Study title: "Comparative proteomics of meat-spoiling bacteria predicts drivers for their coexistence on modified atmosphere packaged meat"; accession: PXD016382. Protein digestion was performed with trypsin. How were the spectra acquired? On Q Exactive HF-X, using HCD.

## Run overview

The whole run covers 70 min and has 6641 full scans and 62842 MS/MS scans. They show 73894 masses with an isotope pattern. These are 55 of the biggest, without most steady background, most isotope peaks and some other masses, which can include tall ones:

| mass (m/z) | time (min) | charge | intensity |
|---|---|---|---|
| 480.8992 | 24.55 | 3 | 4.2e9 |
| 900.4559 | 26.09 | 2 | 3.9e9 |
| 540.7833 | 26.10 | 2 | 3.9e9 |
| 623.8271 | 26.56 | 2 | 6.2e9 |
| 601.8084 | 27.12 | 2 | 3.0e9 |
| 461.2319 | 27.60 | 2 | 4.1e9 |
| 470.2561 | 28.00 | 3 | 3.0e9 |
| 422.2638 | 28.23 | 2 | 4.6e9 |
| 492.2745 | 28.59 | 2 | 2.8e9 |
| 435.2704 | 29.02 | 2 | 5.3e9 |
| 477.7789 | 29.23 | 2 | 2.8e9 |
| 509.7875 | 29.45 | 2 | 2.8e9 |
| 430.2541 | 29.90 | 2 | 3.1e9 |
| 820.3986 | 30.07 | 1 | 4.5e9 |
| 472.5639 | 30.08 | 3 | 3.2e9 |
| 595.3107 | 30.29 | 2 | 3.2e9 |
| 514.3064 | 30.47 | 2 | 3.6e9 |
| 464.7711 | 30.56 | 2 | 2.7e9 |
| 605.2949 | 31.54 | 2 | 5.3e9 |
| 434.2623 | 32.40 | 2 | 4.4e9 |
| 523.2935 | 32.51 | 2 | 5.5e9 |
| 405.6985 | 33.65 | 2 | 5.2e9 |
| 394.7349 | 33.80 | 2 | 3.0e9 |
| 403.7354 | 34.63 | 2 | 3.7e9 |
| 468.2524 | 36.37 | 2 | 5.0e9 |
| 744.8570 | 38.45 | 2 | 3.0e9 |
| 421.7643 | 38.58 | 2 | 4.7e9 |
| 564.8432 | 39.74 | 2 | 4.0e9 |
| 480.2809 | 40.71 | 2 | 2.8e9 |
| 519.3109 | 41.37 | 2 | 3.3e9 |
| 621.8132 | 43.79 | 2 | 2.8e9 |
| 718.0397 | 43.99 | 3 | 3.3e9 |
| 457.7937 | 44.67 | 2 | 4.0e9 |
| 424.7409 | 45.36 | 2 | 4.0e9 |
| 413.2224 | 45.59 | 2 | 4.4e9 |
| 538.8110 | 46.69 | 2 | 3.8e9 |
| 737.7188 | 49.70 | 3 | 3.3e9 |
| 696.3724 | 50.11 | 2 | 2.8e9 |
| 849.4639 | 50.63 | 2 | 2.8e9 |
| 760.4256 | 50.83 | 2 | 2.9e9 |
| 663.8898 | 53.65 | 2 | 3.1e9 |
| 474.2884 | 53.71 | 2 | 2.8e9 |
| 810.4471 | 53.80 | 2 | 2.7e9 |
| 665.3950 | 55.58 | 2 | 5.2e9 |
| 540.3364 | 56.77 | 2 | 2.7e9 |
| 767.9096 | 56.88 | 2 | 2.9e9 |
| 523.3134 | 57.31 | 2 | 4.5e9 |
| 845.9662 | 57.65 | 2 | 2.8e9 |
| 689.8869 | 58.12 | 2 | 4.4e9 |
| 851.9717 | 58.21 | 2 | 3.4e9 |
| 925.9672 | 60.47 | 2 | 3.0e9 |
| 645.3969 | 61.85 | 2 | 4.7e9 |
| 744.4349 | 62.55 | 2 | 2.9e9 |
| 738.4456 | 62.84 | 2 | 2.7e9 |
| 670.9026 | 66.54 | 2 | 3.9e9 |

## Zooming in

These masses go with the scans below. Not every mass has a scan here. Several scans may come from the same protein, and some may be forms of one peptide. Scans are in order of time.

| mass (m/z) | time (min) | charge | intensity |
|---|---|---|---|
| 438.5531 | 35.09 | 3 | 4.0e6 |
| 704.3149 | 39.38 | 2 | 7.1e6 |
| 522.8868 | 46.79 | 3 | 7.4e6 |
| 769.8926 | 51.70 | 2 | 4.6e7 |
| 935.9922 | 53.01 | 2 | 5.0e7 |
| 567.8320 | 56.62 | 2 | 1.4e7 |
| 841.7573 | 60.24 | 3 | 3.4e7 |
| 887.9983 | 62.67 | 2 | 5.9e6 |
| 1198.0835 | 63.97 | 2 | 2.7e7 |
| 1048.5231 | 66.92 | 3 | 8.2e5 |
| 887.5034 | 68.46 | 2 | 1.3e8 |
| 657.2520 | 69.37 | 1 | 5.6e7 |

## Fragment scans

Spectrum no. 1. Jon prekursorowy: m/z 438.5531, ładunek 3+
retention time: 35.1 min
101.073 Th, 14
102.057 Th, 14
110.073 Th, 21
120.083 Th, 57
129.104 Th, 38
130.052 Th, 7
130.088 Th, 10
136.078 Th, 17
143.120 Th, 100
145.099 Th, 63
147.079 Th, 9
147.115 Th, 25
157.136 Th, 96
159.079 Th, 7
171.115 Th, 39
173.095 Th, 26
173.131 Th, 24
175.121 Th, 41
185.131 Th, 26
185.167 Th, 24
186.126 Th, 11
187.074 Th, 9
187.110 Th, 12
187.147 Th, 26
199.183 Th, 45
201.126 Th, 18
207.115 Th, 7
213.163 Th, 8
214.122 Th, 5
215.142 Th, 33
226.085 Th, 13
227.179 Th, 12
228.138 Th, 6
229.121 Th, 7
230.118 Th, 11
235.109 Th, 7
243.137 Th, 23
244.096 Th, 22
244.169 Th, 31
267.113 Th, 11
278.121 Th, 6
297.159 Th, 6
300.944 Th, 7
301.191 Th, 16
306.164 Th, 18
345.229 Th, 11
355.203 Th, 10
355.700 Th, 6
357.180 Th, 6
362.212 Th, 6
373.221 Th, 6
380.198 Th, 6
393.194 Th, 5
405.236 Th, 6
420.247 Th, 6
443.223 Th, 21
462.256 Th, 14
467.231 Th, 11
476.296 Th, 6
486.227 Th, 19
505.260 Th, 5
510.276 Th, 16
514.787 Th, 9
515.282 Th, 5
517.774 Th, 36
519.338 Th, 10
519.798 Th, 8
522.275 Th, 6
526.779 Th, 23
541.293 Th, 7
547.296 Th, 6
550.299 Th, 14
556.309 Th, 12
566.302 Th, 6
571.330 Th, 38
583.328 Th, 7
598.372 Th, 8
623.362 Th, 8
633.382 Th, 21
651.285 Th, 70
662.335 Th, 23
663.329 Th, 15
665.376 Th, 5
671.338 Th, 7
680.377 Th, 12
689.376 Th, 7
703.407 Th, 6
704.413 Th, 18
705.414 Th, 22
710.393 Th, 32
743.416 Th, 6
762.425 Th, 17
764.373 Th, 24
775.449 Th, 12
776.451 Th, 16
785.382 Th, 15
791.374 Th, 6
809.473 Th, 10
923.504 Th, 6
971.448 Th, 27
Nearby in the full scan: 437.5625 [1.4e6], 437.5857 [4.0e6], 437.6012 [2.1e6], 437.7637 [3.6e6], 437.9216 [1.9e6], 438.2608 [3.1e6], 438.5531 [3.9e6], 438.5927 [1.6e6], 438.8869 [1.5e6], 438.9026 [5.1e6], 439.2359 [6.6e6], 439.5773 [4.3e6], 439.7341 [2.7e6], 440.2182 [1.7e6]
Potential peptides:
* TAGIGENDIHMR: 99%
Peak annotations: 102.057 Imm-E; 110.073 Imm-H; 145.099 a2; 173.095 b2; 175.121 y1; 230.118 b3; 306.164 y2; 393.194 y6 2+; 443.223 y3; 486.227 y8 2+; 556.309 y4; 671.338 y5; 785.382 y6; 971.448 y8

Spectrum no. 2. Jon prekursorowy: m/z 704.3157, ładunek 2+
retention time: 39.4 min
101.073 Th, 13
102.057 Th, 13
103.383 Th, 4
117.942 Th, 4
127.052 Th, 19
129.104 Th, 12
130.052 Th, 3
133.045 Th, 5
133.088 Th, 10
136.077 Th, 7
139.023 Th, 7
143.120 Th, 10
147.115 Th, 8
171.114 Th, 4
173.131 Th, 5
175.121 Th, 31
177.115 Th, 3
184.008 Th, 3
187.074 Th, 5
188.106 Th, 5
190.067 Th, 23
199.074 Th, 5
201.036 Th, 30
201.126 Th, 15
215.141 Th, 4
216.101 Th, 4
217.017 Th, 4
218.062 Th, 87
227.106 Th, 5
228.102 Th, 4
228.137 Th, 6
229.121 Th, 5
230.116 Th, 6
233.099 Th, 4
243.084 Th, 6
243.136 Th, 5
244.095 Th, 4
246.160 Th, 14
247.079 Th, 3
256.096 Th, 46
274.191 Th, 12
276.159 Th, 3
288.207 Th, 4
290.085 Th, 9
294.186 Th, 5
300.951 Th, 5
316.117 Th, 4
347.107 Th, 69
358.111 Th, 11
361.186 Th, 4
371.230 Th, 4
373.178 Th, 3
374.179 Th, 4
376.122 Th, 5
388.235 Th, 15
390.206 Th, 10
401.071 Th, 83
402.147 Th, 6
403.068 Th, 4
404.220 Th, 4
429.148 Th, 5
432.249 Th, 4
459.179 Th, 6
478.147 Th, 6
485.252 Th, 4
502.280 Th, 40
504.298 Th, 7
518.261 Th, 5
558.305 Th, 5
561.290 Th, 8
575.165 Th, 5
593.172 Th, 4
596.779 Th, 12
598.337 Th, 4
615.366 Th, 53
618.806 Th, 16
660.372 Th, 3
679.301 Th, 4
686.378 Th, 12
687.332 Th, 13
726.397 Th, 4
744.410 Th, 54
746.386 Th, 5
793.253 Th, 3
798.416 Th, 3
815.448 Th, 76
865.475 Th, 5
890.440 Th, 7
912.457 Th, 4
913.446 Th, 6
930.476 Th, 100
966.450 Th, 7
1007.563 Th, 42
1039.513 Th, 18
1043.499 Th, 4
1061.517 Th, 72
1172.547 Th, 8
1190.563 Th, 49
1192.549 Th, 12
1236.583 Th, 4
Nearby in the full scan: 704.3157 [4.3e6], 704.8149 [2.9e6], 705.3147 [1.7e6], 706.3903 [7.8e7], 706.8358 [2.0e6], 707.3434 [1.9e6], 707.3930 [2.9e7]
Potential peptides:
* GC(+57.02)EMDAELNNVR: 99%
Peak annotations: 102.057 Imm-E; 133.045 Imm-C(cam); 175.121 y1; 187.074 int. DA; 190.067 a2; 215.141 int. EL-CO; 218.062 b2; 228.137 int. LN; 243.136 int. EL; 247.079 int. MD; 274.191 y2; 290.085 int. C(+57.02)E; 316.117 int. DAE; 347.107 b3; 358.111 int. EMD-H2O; 376.122 int. EMD; 388.235 y3; 478.147 b4; 485.252 y4-NH3; 502.280 y4; 575.165 b5-H2O; 593.172 b5; 598.337 y5-NH3; 615.366 y5; 726.397 y6-H2O; 744.410 y6; 793.253 b7; 798.416 y7-NH3; 815.448 y7; 912.457 y8-H2O; 913.446 y8-NH3; 930.476 y8; 1043.499 y9-H2O; 1061.517 y9; 1172.547 y10-H2O; 1190.563 y10

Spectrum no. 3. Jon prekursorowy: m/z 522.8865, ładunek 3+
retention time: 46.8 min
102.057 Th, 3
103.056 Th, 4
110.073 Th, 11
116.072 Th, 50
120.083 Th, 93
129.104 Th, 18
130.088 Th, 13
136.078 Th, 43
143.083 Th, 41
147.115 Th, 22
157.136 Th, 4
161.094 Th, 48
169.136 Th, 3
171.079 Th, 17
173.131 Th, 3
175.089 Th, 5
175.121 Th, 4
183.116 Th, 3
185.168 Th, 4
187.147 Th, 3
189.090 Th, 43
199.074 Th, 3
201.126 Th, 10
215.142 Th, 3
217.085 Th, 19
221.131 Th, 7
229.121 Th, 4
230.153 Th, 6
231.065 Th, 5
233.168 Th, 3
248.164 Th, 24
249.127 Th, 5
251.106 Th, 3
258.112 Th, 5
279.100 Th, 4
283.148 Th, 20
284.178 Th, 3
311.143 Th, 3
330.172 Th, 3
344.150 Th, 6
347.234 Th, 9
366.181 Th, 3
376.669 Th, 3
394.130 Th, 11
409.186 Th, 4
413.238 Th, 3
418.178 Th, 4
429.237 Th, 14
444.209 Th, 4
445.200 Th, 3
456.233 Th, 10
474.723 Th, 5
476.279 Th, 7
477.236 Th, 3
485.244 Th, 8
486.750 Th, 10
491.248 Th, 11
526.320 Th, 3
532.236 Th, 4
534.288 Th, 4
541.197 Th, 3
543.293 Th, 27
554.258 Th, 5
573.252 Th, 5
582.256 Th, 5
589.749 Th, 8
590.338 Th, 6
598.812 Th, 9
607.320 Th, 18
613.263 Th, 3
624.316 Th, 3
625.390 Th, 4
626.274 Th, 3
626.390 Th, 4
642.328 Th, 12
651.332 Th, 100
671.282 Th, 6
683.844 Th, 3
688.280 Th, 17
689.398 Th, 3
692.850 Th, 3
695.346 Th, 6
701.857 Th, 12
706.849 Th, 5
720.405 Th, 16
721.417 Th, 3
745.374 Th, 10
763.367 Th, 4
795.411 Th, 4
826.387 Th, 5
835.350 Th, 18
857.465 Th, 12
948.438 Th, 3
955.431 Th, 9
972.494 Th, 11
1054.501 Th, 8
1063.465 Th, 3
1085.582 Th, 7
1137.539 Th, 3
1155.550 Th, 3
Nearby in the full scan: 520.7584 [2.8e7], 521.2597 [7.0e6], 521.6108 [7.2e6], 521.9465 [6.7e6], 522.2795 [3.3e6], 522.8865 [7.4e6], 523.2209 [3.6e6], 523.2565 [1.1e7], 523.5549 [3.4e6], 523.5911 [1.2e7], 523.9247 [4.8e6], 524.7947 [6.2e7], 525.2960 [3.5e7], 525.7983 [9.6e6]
Potential peptides: unidentified

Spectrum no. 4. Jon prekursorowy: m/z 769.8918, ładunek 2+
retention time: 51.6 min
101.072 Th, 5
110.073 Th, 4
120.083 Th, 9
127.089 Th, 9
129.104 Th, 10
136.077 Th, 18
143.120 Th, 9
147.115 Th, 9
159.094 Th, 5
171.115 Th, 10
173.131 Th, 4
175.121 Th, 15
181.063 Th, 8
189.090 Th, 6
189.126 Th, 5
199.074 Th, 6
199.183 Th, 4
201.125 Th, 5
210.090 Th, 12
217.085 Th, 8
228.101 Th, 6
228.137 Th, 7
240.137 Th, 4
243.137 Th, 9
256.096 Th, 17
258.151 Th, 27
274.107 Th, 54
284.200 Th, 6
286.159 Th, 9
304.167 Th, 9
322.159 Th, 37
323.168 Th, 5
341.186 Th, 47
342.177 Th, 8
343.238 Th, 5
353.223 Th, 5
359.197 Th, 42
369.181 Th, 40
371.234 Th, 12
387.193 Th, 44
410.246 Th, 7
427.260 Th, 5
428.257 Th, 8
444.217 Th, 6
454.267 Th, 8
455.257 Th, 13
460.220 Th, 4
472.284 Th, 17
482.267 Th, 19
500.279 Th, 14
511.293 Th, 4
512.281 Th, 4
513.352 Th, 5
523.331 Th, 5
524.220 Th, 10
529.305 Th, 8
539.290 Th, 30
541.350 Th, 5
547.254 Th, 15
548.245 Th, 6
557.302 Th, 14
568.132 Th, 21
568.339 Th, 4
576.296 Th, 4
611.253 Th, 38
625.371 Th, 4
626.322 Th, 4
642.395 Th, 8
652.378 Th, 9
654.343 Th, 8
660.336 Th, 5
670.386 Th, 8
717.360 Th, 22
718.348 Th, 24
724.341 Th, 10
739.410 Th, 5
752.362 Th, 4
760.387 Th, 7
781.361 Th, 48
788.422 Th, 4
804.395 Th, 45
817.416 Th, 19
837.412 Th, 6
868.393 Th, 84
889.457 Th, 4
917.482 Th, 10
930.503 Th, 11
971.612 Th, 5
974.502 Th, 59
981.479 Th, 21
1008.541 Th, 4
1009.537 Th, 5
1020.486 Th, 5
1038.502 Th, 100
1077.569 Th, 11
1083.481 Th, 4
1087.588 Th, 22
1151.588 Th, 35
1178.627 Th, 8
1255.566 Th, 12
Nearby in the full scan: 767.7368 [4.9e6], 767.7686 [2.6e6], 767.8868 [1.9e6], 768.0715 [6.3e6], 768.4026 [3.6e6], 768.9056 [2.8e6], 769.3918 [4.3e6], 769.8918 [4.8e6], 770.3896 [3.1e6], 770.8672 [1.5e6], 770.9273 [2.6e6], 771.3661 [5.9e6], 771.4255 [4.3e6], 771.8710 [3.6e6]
Potential peptides:
* ESGLLGLSGISSDM(+15.99)R as its M+1 isotope: 99%
Peak annotations: 143.120 int. GL-CO; 171.115 int. GL; 173.131 int. LS-CO; 175.121 y1; 189.090 a2; 199.074 b2-H2O; 201.125 int. LS; 217.085 b2; 240.137 int. SGL-H2O; 256.096 b3-H2O; 258.151 int. SGL; 274.107 b3; 284.200 int. GLL; 322.159 y2; 359.197 a4; 369.181 b4-H2O; 371.234 int. SGLL; 387.193 b4; 460.220 y4-CH4SO; 472.284 a5; 482.267 b5-H2O; 500.279 b5; 524.220 y4; 529.305 a6; 539.290 b6-H2O; 547.254 y5-CH4SO; 557.302 b6; 576.296 y11 2+; 611.253 y5; 642.395 a7; 652.378 b7-H2O; 660.336 y6-CH4SO; 670.386 b7; 717.360 y7-CH4SO; 724.341 y6; 739.410 b8-H2O; 760.387 precursor-H2O 2+; 781.361 y7; 804.395 y8-CH4SO; 868.393 y8; 917.482 y9-CH4SO; 974.502 y10-CH4SO; 981.479 y9; 1020.486 y10-H2O; 1038.502 y10; 1087.588 y11-CH4SO; 1151.588 y11

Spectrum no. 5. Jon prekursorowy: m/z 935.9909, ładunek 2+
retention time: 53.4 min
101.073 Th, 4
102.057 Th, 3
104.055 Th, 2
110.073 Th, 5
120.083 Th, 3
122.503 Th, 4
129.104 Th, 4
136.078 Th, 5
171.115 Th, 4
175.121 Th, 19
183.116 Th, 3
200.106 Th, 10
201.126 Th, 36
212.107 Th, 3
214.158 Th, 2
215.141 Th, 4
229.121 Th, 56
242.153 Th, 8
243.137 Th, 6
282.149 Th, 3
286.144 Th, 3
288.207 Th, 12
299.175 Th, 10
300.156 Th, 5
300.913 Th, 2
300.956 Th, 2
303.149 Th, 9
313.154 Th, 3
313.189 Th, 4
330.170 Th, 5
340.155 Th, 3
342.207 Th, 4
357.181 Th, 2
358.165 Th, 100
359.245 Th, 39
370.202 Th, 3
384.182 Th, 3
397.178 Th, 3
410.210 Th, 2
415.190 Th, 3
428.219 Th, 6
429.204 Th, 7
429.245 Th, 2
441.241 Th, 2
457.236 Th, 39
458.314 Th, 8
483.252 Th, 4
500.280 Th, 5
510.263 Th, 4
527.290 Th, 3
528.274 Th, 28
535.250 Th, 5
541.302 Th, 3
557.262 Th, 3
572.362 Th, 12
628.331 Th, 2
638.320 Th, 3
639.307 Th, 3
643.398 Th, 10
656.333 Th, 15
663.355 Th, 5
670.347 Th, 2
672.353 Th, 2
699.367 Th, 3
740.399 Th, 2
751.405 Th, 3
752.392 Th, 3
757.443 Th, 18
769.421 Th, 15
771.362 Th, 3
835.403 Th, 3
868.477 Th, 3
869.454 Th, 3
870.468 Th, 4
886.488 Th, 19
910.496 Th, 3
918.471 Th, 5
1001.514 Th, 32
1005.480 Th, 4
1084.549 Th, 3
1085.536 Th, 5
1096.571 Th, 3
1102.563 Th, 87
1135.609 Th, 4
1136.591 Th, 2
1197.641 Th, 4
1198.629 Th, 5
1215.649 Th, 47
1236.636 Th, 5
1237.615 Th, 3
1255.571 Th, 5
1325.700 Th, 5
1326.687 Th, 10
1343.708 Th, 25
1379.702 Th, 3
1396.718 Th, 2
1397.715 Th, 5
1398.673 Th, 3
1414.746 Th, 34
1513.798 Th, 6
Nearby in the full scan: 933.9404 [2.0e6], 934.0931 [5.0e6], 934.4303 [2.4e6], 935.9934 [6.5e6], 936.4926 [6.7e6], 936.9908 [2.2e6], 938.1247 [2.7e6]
Potential peptides:
* DLEVAQLTDENANVALR: 99%
Peak annotations: 101.073 Imm-Q; 102.057 Imm-E; 171.115 int. VA; 175.121 y1; 200.106 int. AQ; 201.126 a2; 214.158 int. QL-CO; 215.141 int. LT; 229.121 b2; 242.153 int. QL; 243.137 int. LE; 288.207 y2; 299.175 int. VAQ; 313.189 int. AQL; 330.170 a3; 340.155 b3-H2O; 342.207 int. LEV; 358.165 b3; 359.245 y3; 428.219 int. EVAQ; 457.236 b4; 458.314 y4; 500.280 a5; 510.263 b5-H2O; 528.274 b5; 572.362 y5; 638.320 b6-H2O; 639.307 b6-NH3; 643.398 y6; 656.333 b6; 663.355 y12-H2O 2+; 672.353 y12 2+; 699.367 y13-NH3 2+; 751.405 b7-H2O; 752.392 b7-NH3; 757.443 y7; 769.421 b7; 868.477 y8-H2O; 869.454 y8-NH3; 870.468 b8; 886.488 y8; 1001.514 y9; 1084.549 y10-H2O; 1085.536 y10-NH3; 1102.563 y10; 1197.641 y11-H2O; 1198.629 y11-NH3; 1215.649 y11; 1325.700 y12-H2O; 1326.687 y12-NH3; 1343.708 y12; 1397.715 y13-NH3; 1414.746 y13

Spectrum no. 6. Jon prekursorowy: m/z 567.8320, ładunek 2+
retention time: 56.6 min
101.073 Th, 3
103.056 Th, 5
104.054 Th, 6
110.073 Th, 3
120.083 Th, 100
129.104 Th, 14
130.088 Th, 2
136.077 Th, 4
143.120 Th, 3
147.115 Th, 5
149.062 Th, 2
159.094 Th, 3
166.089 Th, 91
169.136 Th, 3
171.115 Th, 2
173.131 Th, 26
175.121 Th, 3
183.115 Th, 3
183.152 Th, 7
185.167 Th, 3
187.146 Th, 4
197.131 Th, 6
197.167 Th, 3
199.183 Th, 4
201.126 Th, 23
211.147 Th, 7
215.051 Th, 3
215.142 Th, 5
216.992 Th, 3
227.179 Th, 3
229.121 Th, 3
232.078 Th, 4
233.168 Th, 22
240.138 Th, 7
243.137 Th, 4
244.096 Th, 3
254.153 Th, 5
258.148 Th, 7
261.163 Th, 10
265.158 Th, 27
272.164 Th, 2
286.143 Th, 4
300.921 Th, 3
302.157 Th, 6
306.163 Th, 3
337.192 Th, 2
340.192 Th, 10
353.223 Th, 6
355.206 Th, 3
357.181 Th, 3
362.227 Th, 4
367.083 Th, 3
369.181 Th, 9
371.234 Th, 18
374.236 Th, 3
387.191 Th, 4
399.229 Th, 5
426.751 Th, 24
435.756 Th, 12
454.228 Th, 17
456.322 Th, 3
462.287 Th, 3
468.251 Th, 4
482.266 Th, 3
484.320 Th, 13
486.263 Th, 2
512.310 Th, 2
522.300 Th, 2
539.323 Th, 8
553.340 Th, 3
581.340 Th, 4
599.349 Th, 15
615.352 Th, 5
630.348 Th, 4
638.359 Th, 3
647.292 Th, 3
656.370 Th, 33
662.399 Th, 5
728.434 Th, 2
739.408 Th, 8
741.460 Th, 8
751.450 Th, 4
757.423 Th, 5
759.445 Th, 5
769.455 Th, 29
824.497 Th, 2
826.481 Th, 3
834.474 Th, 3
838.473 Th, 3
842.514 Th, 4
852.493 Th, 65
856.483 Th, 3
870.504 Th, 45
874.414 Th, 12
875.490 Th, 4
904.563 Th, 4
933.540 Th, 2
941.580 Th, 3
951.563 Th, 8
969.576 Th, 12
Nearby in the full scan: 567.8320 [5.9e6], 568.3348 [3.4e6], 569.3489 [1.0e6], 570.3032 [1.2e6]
Potential peptides:
* KEIIDGITVF: 99%
Peak annotations: 120.083 Imm-F; 143.120 int. GI-CO; 166.089 y1; 171.115 int. GI; 173.131 int. TV-CO; 183.115 int. TV-H2O; 187.146 int. IT-CO; 197.131 int. IT-H2O; 199.183 int. II-CO; 201.126 int. TV; 215.142 int. IT; 227.179 int. II; 229.121 int. ID; 240.138 b2-H2O; 243.137 int. EI; 254.153 int. GIT-H2O; 258.148 b2; 265.158 y2; 272.164 int. GIT; 286.143 int. IDG; 353.223 b3-H2O; 371.234 b3; 387.191 int. DGIT; 399.229 int. IIDG; 426.751 b8-H2O 2+; 435.756 b8 2+; 456.322 a4; 484.320 b4; 581.340 b5-H2O; 599.349 b5; 638.359 b6-H2O; 656.370 b6; 741.460 a7; 751.450 b7-H2O; 769.455 b7; 842.514 a8; 852.493 b8-H2O; 870.504 b8; 941.580 a9; 951.563 b9-H2O; 969.576 b9

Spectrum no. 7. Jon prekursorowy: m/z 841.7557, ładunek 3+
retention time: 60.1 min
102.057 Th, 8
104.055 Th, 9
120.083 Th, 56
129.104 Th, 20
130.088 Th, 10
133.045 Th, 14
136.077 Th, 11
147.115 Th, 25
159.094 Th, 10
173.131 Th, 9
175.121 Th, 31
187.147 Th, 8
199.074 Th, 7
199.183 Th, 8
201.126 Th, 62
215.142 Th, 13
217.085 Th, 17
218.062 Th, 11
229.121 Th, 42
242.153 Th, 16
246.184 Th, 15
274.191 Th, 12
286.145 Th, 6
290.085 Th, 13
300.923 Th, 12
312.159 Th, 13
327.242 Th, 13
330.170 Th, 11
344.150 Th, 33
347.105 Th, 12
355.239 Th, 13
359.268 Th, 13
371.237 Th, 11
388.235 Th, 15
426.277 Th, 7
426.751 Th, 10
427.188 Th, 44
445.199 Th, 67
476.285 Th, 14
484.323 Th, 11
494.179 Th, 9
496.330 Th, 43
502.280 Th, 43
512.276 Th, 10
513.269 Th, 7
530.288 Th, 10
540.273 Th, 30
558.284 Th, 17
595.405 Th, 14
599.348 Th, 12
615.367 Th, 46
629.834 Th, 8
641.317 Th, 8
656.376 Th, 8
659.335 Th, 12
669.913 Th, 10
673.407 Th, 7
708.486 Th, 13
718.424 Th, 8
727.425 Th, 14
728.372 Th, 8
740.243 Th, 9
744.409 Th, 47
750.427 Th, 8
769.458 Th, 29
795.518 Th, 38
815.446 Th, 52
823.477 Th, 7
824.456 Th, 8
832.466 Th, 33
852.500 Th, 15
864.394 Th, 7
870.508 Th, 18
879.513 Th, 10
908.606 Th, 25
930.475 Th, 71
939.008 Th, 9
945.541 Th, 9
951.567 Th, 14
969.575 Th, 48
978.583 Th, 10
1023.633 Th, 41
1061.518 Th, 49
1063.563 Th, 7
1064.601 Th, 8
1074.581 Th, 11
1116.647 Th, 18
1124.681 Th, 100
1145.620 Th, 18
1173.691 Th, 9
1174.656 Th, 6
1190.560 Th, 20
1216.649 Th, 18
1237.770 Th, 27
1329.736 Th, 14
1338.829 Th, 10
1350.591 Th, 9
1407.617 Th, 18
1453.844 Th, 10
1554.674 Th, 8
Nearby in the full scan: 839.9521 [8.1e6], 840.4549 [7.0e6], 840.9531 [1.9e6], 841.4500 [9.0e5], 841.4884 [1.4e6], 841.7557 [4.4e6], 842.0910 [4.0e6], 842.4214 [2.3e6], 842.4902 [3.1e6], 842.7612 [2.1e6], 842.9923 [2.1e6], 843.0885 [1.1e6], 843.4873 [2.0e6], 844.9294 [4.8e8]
Relative to scan 2, this peptide measures about 1115.63 Da heavier. Recurring here: scan 2's y3, y4, y5, y6, y7, y8, y9 and y10.
Potential peptides:
* KEIIDGITVFGC(+57.02)EMDAELNNVR: 99%
Peak annotations: 102.057 Imm-E; 104.055 Imm-M; 120.083 Imm-F; 133.045 Imm-C(cam); 175.121 y1; 274.191 y2; 286.145 int. IDG; 347.105 int. GC(+57.02)E; 371.237 b3; 388.235 y3; 426.751 b8-H2O 2+; 476.285 b9-H2O 2+; 484.323 b4; 494.179 int. FGC(+57.02)E; 502.280 y4; 599.348 b5; 615.367 y5; 656.376 b6; 744.409 y6; 769.458 b7; 815.446 y7; 852.500 b8-H2O; 870.508 b8; 930.475 y8; 951.567 b9-H2O; 969.575 b9; 1061.518 y9; 1116.647 b10; 1190.560 y10; 1350.591 y11; 1407.617 y12; 1554.674 y13
Looks chimeric with: LAGILAAELGEDVTLAK (2+), giving 147.115 y1; 242.153 b3; 355.239 b4; 945.541 y9; 1074.581 y10; 1145.620 y11; 1329.736 y13

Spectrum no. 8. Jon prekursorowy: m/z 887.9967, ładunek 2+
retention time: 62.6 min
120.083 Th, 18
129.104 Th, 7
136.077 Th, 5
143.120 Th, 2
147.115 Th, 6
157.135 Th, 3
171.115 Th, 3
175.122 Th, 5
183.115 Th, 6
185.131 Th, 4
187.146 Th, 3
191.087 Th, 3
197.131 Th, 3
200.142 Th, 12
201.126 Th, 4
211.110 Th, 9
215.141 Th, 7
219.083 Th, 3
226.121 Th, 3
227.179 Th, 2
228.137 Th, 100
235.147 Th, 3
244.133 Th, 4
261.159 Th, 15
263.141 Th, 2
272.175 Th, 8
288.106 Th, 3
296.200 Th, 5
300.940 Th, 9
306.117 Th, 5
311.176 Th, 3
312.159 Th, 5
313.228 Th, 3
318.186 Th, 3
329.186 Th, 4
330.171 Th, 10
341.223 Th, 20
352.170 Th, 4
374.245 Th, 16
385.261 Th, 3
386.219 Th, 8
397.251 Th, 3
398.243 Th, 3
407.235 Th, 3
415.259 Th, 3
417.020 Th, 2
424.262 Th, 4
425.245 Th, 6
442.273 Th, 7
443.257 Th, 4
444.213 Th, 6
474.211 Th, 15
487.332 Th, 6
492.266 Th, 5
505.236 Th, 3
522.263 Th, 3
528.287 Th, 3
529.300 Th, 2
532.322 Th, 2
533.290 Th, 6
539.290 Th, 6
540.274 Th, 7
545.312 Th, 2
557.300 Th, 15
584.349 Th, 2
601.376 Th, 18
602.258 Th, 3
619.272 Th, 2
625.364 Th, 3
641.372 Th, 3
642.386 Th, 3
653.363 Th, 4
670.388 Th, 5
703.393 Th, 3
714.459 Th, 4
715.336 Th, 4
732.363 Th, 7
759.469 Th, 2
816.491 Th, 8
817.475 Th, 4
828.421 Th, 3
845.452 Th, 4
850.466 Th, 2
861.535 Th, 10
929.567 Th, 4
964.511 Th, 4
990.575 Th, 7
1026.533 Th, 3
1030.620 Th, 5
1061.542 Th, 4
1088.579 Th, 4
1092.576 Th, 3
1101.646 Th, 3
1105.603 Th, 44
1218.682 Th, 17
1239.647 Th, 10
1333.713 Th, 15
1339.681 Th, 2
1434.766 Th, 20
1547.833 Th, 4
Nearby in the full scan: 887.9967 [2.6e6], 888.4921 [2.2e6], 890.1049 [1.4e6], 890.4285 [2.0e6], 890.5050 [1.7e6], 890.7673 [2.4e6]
Potential peptides:
* LNITDIN(+0.98)EFINILNK: 99%
Peak annotations: 120.083 Imm-F; 129.104 y1-H2O; 147.115 y1; 187.146 int. IT-CO; 197.131 int. IT-H2O; 200.142 a2; 211.110 b2-NH3; 215.141 int. IT; 227.179 int. IL; 228.137 b2; 244.133 y2-NH3; 261.159 y2; 311.176 int. NIT-H2O; 312.159 int. ITD-H2O; 313.228 a3; 329.186 int. NIT; 330.171 int. ITD; 341.223 b3; 374.245 y3; 424.262 b4-H2O; 425.245 b4-NH3; 442.273 b4; 443.257 int. ITDI; 444.213 int. NITD; 487.332 y4; 505.236 int. IN(+0.98)EF; 539.290 b5-H2O; 540.274 b5-NH3; 557.300 b5; 584.349 y5-NH3; 601.376 y5; 653.363 b6-NH3; 670.388 b6; 714.459 y6; 861.535 y7; 990.575 y8; 1088.579 y9-NH3; 1105.603 y9; 1218.682 y10; 1333.713 y11; 1434.766 y12

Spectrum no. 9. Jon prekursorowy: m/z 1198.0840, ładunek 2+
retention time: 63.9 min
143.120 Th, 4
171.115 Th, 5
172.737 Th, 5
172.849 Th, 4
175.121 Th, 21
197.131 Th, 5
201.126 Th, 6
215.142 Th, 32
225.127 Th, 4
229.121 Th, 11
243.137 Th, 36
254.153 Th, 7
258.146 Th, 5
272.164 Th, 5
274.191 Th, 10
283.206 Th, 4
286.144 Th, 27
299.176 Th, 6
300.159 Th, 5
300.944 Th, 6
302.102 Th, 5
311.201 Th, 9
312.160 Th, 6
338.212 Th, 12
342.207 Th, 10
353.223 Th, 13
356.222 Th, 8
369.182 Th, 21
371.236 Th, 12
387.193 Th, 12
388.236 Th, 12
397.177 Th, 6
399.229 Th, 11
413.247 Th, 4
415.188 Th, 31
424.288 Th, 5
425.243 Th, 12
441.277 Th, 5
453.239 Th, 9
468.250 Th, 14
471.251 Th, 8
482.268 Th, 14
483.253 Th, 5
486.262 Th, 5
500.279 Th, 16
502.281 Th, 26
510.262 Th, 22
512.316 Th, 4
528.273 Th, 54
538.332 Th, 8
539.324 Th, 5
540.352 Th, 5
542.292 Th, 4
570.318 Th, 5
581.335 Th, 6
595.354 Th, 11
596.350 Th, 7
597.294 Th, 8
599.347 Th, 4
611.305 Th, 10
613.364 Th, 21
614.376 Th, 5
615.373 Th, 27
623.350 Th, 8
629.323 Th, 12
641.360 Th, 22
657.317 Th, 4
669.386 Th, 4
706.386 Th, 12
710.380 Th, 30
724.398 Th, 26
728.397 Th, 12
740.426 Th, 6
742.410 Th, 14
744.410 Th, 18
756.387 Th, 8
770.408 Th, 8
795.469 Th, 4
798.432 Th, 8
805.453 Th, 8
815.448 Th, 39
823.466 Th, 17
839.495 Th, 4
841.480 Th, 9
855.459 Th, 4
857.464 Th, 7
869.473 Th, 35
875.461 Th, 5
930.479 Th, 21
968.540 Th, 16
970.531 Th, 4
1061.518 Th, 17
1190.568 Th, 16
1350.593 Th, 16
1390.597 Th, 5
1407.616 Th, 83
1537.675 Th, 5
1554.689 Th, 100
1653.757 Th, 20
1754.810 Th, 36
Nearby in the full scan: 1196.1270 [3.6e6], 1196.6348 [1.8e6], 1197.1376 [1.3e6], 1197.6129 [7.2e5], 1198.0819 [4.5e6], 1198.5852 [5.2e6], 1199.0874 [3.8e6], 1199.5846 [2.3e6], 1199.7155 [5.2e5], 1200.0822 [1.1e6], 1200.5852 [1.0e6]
Against scan 7, the neutral mass is about 128.09 Da lighter. The peaks in common include that scan's y6, y7, y8, y9, y10, y11, y12 and y13. Shifted by that mass: scan 7's b4 to 356.222 (b3 here), b5 to 471.251 (b4 here), b6 to 528.273 (b5 here), b7 to 641.360 (b6 here), b8 to 742.410 (b7 here).
Potential peptides:
* EIIDGITVFGC(+57.02)EMDAELNNVR: 99%
Peak annotations: 143.120 int. GI-CO; 171.115 int. GI; 175.121 y1; 201.126 int. TV; 215.142 a2; 225.127 b2-H2O; 229.121 int. ID; 243.137 b2; 254.153 int. GIT-H2O; 272.164 int. GIT; 274.191 y2; 286.144 int. IDG; 338.212 b3-H2O; 342.207 int. IID; 356.222 b3; 371.236 int. GITV; 387.193 int. DGIT; 388.236 y3; 399.229 int. IIDG; 453.239 b4-H2O; 471.251 b4; 500.279 a5; 502.281 y4; 510.262 b5-H2O; 528.273 b5; 613.364 a6; 623.350 b6-H2O; 641.360 b6; 724.398 b7-H2O; 742.410 b7; 744.410 y6; 815.448 y7; 823.466 b8-H2O; 841.480 b8; 930.479 y8; 970.531 b9-H2O; 1061.518 y9; 1190.568 y10; 1350.593 y11; 1390.597 y12-NH3; 1407.616 y12; 1537.675 y13-NH3; 1554.689 y13; 1653.757 y14; 1754.810 y15

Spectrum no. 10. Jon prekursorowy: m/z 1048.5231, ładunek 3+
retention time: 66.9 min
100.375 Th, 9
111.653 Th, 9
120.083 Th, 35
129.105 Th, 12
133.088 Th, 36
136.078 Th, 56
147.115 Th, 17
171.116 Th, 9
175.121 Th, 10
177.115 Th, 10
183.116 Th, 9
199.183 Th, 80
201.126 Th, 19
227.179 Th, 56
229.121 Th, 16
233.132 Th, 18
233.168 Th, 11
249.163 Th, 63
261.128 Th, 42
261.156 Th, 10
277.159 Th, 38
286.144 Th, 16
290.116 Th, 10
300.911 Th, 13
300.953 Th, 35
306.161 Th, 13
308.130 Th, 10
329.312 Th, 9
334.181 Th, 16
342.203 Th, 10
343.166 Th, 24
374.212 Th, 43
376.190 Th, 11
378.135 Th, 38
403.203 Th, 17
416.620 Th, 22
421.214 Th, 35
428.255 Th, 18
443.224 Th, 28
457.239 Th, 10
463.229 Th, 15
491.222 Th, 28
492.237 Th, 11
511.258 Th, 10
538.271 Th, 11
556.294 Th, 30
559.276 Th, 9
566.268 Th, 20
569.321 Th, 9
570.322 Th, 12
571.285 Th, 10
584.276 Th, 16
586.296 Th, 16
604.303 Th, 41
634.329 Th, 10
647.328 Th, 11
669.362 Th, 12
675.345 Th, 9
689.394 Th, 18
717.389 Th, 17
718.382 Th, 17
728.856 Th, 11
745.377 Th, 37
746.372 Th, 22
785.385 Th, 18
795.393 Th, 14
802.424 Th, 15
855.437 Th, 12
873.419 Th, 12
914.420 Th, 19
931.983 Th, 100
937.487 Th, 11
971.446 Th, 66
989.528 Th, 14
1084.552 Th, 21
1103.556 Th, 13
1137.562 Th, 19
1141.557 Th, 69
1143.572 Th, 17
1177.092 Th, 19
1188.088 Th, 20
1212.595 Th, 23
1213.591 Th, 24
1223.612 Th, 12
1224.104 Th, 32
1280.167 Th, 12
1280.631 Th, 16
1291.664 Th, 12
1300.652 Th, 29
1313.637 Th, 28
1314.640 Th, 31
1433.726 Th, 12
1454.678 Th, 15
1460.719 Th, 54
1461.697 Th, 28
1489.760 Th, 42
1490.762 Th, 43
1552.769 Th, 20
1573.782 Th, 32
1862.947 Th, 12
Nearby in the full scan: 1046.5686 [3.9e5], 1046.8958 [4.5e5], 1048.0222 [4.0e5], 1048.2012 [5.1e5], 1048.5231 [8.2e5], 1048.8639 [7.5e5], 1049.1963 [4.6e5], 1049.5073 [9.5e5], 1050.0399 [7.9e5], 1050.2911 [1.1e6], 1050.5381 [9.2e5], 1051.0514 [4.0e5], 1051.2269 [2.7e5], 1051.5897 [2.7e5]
Potential peptides:
* YIGSYIATMNGVDAIIFTAGIGENDIHMR as its M+1 isotope: 80%
* YIGSYIATMN(+0.98)GVDAIIFTAGIGENDIHMR: 5%
The extra dalton could be deamidation or an isotope peak.
Peak annotations, taking the likeliest candidate: 120.083 Imm-F; 136.078 Imm-Y; 175.121 y1; 249.163 a2; 277.159 b2; 286.144 int. VDA; 290.116 int. GSY-H2O; 306.161 y2; 308.130 int. GSY; 334.181 b3; 343.166 int. NDI; 403.203 b4-H2O; 421.214 b4; 443.224 y3; 566.268 b5-H2O; 571.285 y10 2+; 584.276 b5; 785.385 y6; 914.420 y7; 971.446 y8; 1084.552 y9; 1137.562 y21 2+; 1141.557 y10; 1188.088 y22 2+; 1212.595 y11; 1213.591 y11 isotope; 1223.612 y23 2+; 1224.104 y23 2+ isotope; 1280.167 y24 2+; 1313.637 y12; 1314.640 y12 isotope; 1433.726 y27 2+; 1460.719 y13; 1552.769 b15-NH3; 1573.782 y14

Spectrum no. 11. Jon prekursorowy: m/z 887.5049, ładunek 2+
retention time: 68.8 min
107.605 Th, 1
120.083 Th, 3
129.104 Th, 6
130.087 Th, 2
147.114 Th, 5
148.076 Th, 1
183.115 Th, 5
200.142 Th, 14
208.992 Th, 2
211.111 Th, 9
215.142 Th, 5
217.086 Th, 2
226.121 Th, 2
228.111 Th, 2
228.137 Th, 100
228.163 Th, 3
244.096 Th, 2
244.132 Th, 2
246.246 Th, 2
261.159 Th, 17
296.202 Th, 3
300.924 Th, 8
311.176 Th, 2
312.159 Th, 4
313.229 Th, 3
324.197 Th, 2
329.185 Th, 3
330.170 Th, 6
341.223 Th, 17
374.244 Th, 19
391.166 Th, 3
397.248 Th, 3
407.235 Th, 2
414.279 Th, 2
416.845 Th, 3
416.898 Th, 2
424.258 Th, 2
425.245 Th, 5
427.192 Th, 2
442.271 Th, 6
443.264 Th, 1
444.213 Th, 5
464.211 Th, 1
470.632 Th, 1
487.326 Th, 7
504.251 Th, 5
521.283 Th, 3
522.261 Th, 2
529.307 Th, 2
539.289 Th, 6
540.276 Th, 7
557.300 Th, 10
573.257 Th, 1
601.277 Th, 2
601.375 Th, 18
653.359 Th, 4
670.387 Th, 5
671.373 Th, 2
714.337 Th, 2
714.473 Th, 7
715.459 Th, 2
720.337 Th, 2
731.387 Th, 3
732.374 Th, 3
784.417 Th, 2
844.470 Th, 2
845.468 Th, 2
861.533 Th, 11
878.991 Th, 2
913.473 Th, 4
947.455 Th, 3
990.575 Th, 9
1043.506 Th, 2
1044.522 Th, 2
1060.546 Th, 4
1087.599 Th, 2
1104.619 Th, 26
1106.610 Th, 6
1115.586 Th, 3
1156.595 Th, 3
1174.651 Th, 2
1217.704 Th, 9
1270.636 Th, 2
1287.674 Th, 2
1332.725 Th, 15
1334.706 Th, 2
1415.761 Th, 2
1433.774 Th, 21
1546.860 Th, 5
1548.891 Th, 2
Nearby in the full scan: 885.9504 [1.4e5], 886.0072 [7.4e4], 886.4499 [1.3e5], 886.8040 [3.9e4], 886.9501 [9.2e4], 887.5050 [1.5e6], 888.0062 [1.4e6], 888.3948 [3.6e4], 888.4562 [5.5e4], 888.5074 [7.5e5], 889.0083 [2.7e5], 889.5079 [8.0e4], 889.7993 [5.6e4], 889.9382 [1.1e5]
Compared with scan 8, this peptide measures about 0.98 Da lighter. The peaks in common include scan 8's b6, y1, y2, y3, y4, y5, y7 and y8. Shifted by that mass: scan 8's y9 to 1104.619, y10 to 1217.704, y11 to 1332.725, y12 to 1433.774.
Potential peptides:
* LNITDINEFINILNK: 98%
Peak annotations: 120.083 Imm-F; 129.104 y1-H2O; 130.087 y1-NH3; 147.114 y1; 200.142 a2; 211.111 b2-NH3; 215.142 int. IT; 217.086 int. TD; 228.137 b2; 244.096 int. NE; 244.132 y2-NH3; 261.159 y2; 311.176 int. NIT-H2O; 312.159 int. ITD-H2O; 313.229 a3; 324.197 b3-NH3; 329.185 int. NIT; 330.170 int. ITD; 341.223 b3; 374.244 y3; 391.166 int. NEF; 414.279 a4; 424.258 b4-H2O; 425.245 b4-NH3; 442.271 b4; 444.213 int. NITD; 487.326 y4; 504.251 int. INEF; 529.307 a5; 539.289 b5-H2O; 540.276 b5-NH3; 557.300 b5; 601.375 y5; 653.359 b6-NH3; 670.387 b6; 861.533 y7; 878.991 precursor-NH3 2+; 913.473 b8; 990.575 y8; 1060.546 b9; 1087.599 y9-NH3; 1104.619 y9; 1156.595 b10-NH3; 1217.704 y10; 1270.636 b11-NH3; 1287.674 b11; 1332.725 y11; 1415.761 y12-H2O; 1433.774 y12; 1546.860 y13

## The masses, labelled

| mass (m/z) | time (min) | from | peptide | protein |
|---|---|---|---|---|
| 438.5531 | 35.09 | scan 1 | TAGIGENDIHMR | ackA |
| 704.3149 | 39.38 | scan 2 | GC(+57.02)EMDAELNNVR | ackA |
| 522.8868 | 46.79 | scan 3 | unknown | - |
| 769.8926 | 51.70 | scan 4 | ESGLLGLSGISSDM(+15.99)R as its M+1 isotope | ackA |
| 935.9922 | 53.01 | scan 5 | DLEVAQLTDENANVALR | ackA |
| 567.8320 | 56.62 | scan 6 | KEIIDGITVF | ackA |
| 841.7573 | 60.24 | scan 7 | KEIIDGITVFGC(+57.02)EMDAELNNVR | ackA |
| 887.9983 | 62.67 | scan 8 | LNITDIN(+0.98)EFINILNK | ackA |
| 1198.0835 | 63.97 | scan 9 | EIIDGITVFGC(+57.02)EMDAELNNVR | ackA |
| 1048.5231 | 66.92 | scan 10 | YIGSYIATMNGVDAIIFTAGIGENDIHMR as its M+1 isotope (uncertain) | ackA |
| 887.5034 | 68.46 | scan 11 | LNITDINEFINILNK | ackA |
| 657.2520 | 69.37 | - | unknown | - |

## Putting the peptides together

- Scans 1, 2, 4, 5, 6, 7, 8, 9, 10 and 11: 9 peptides of Acetate kinase (ackA, A0AAW9K028). These scans cover residues 256-302 and 311-361 of its 396 residues.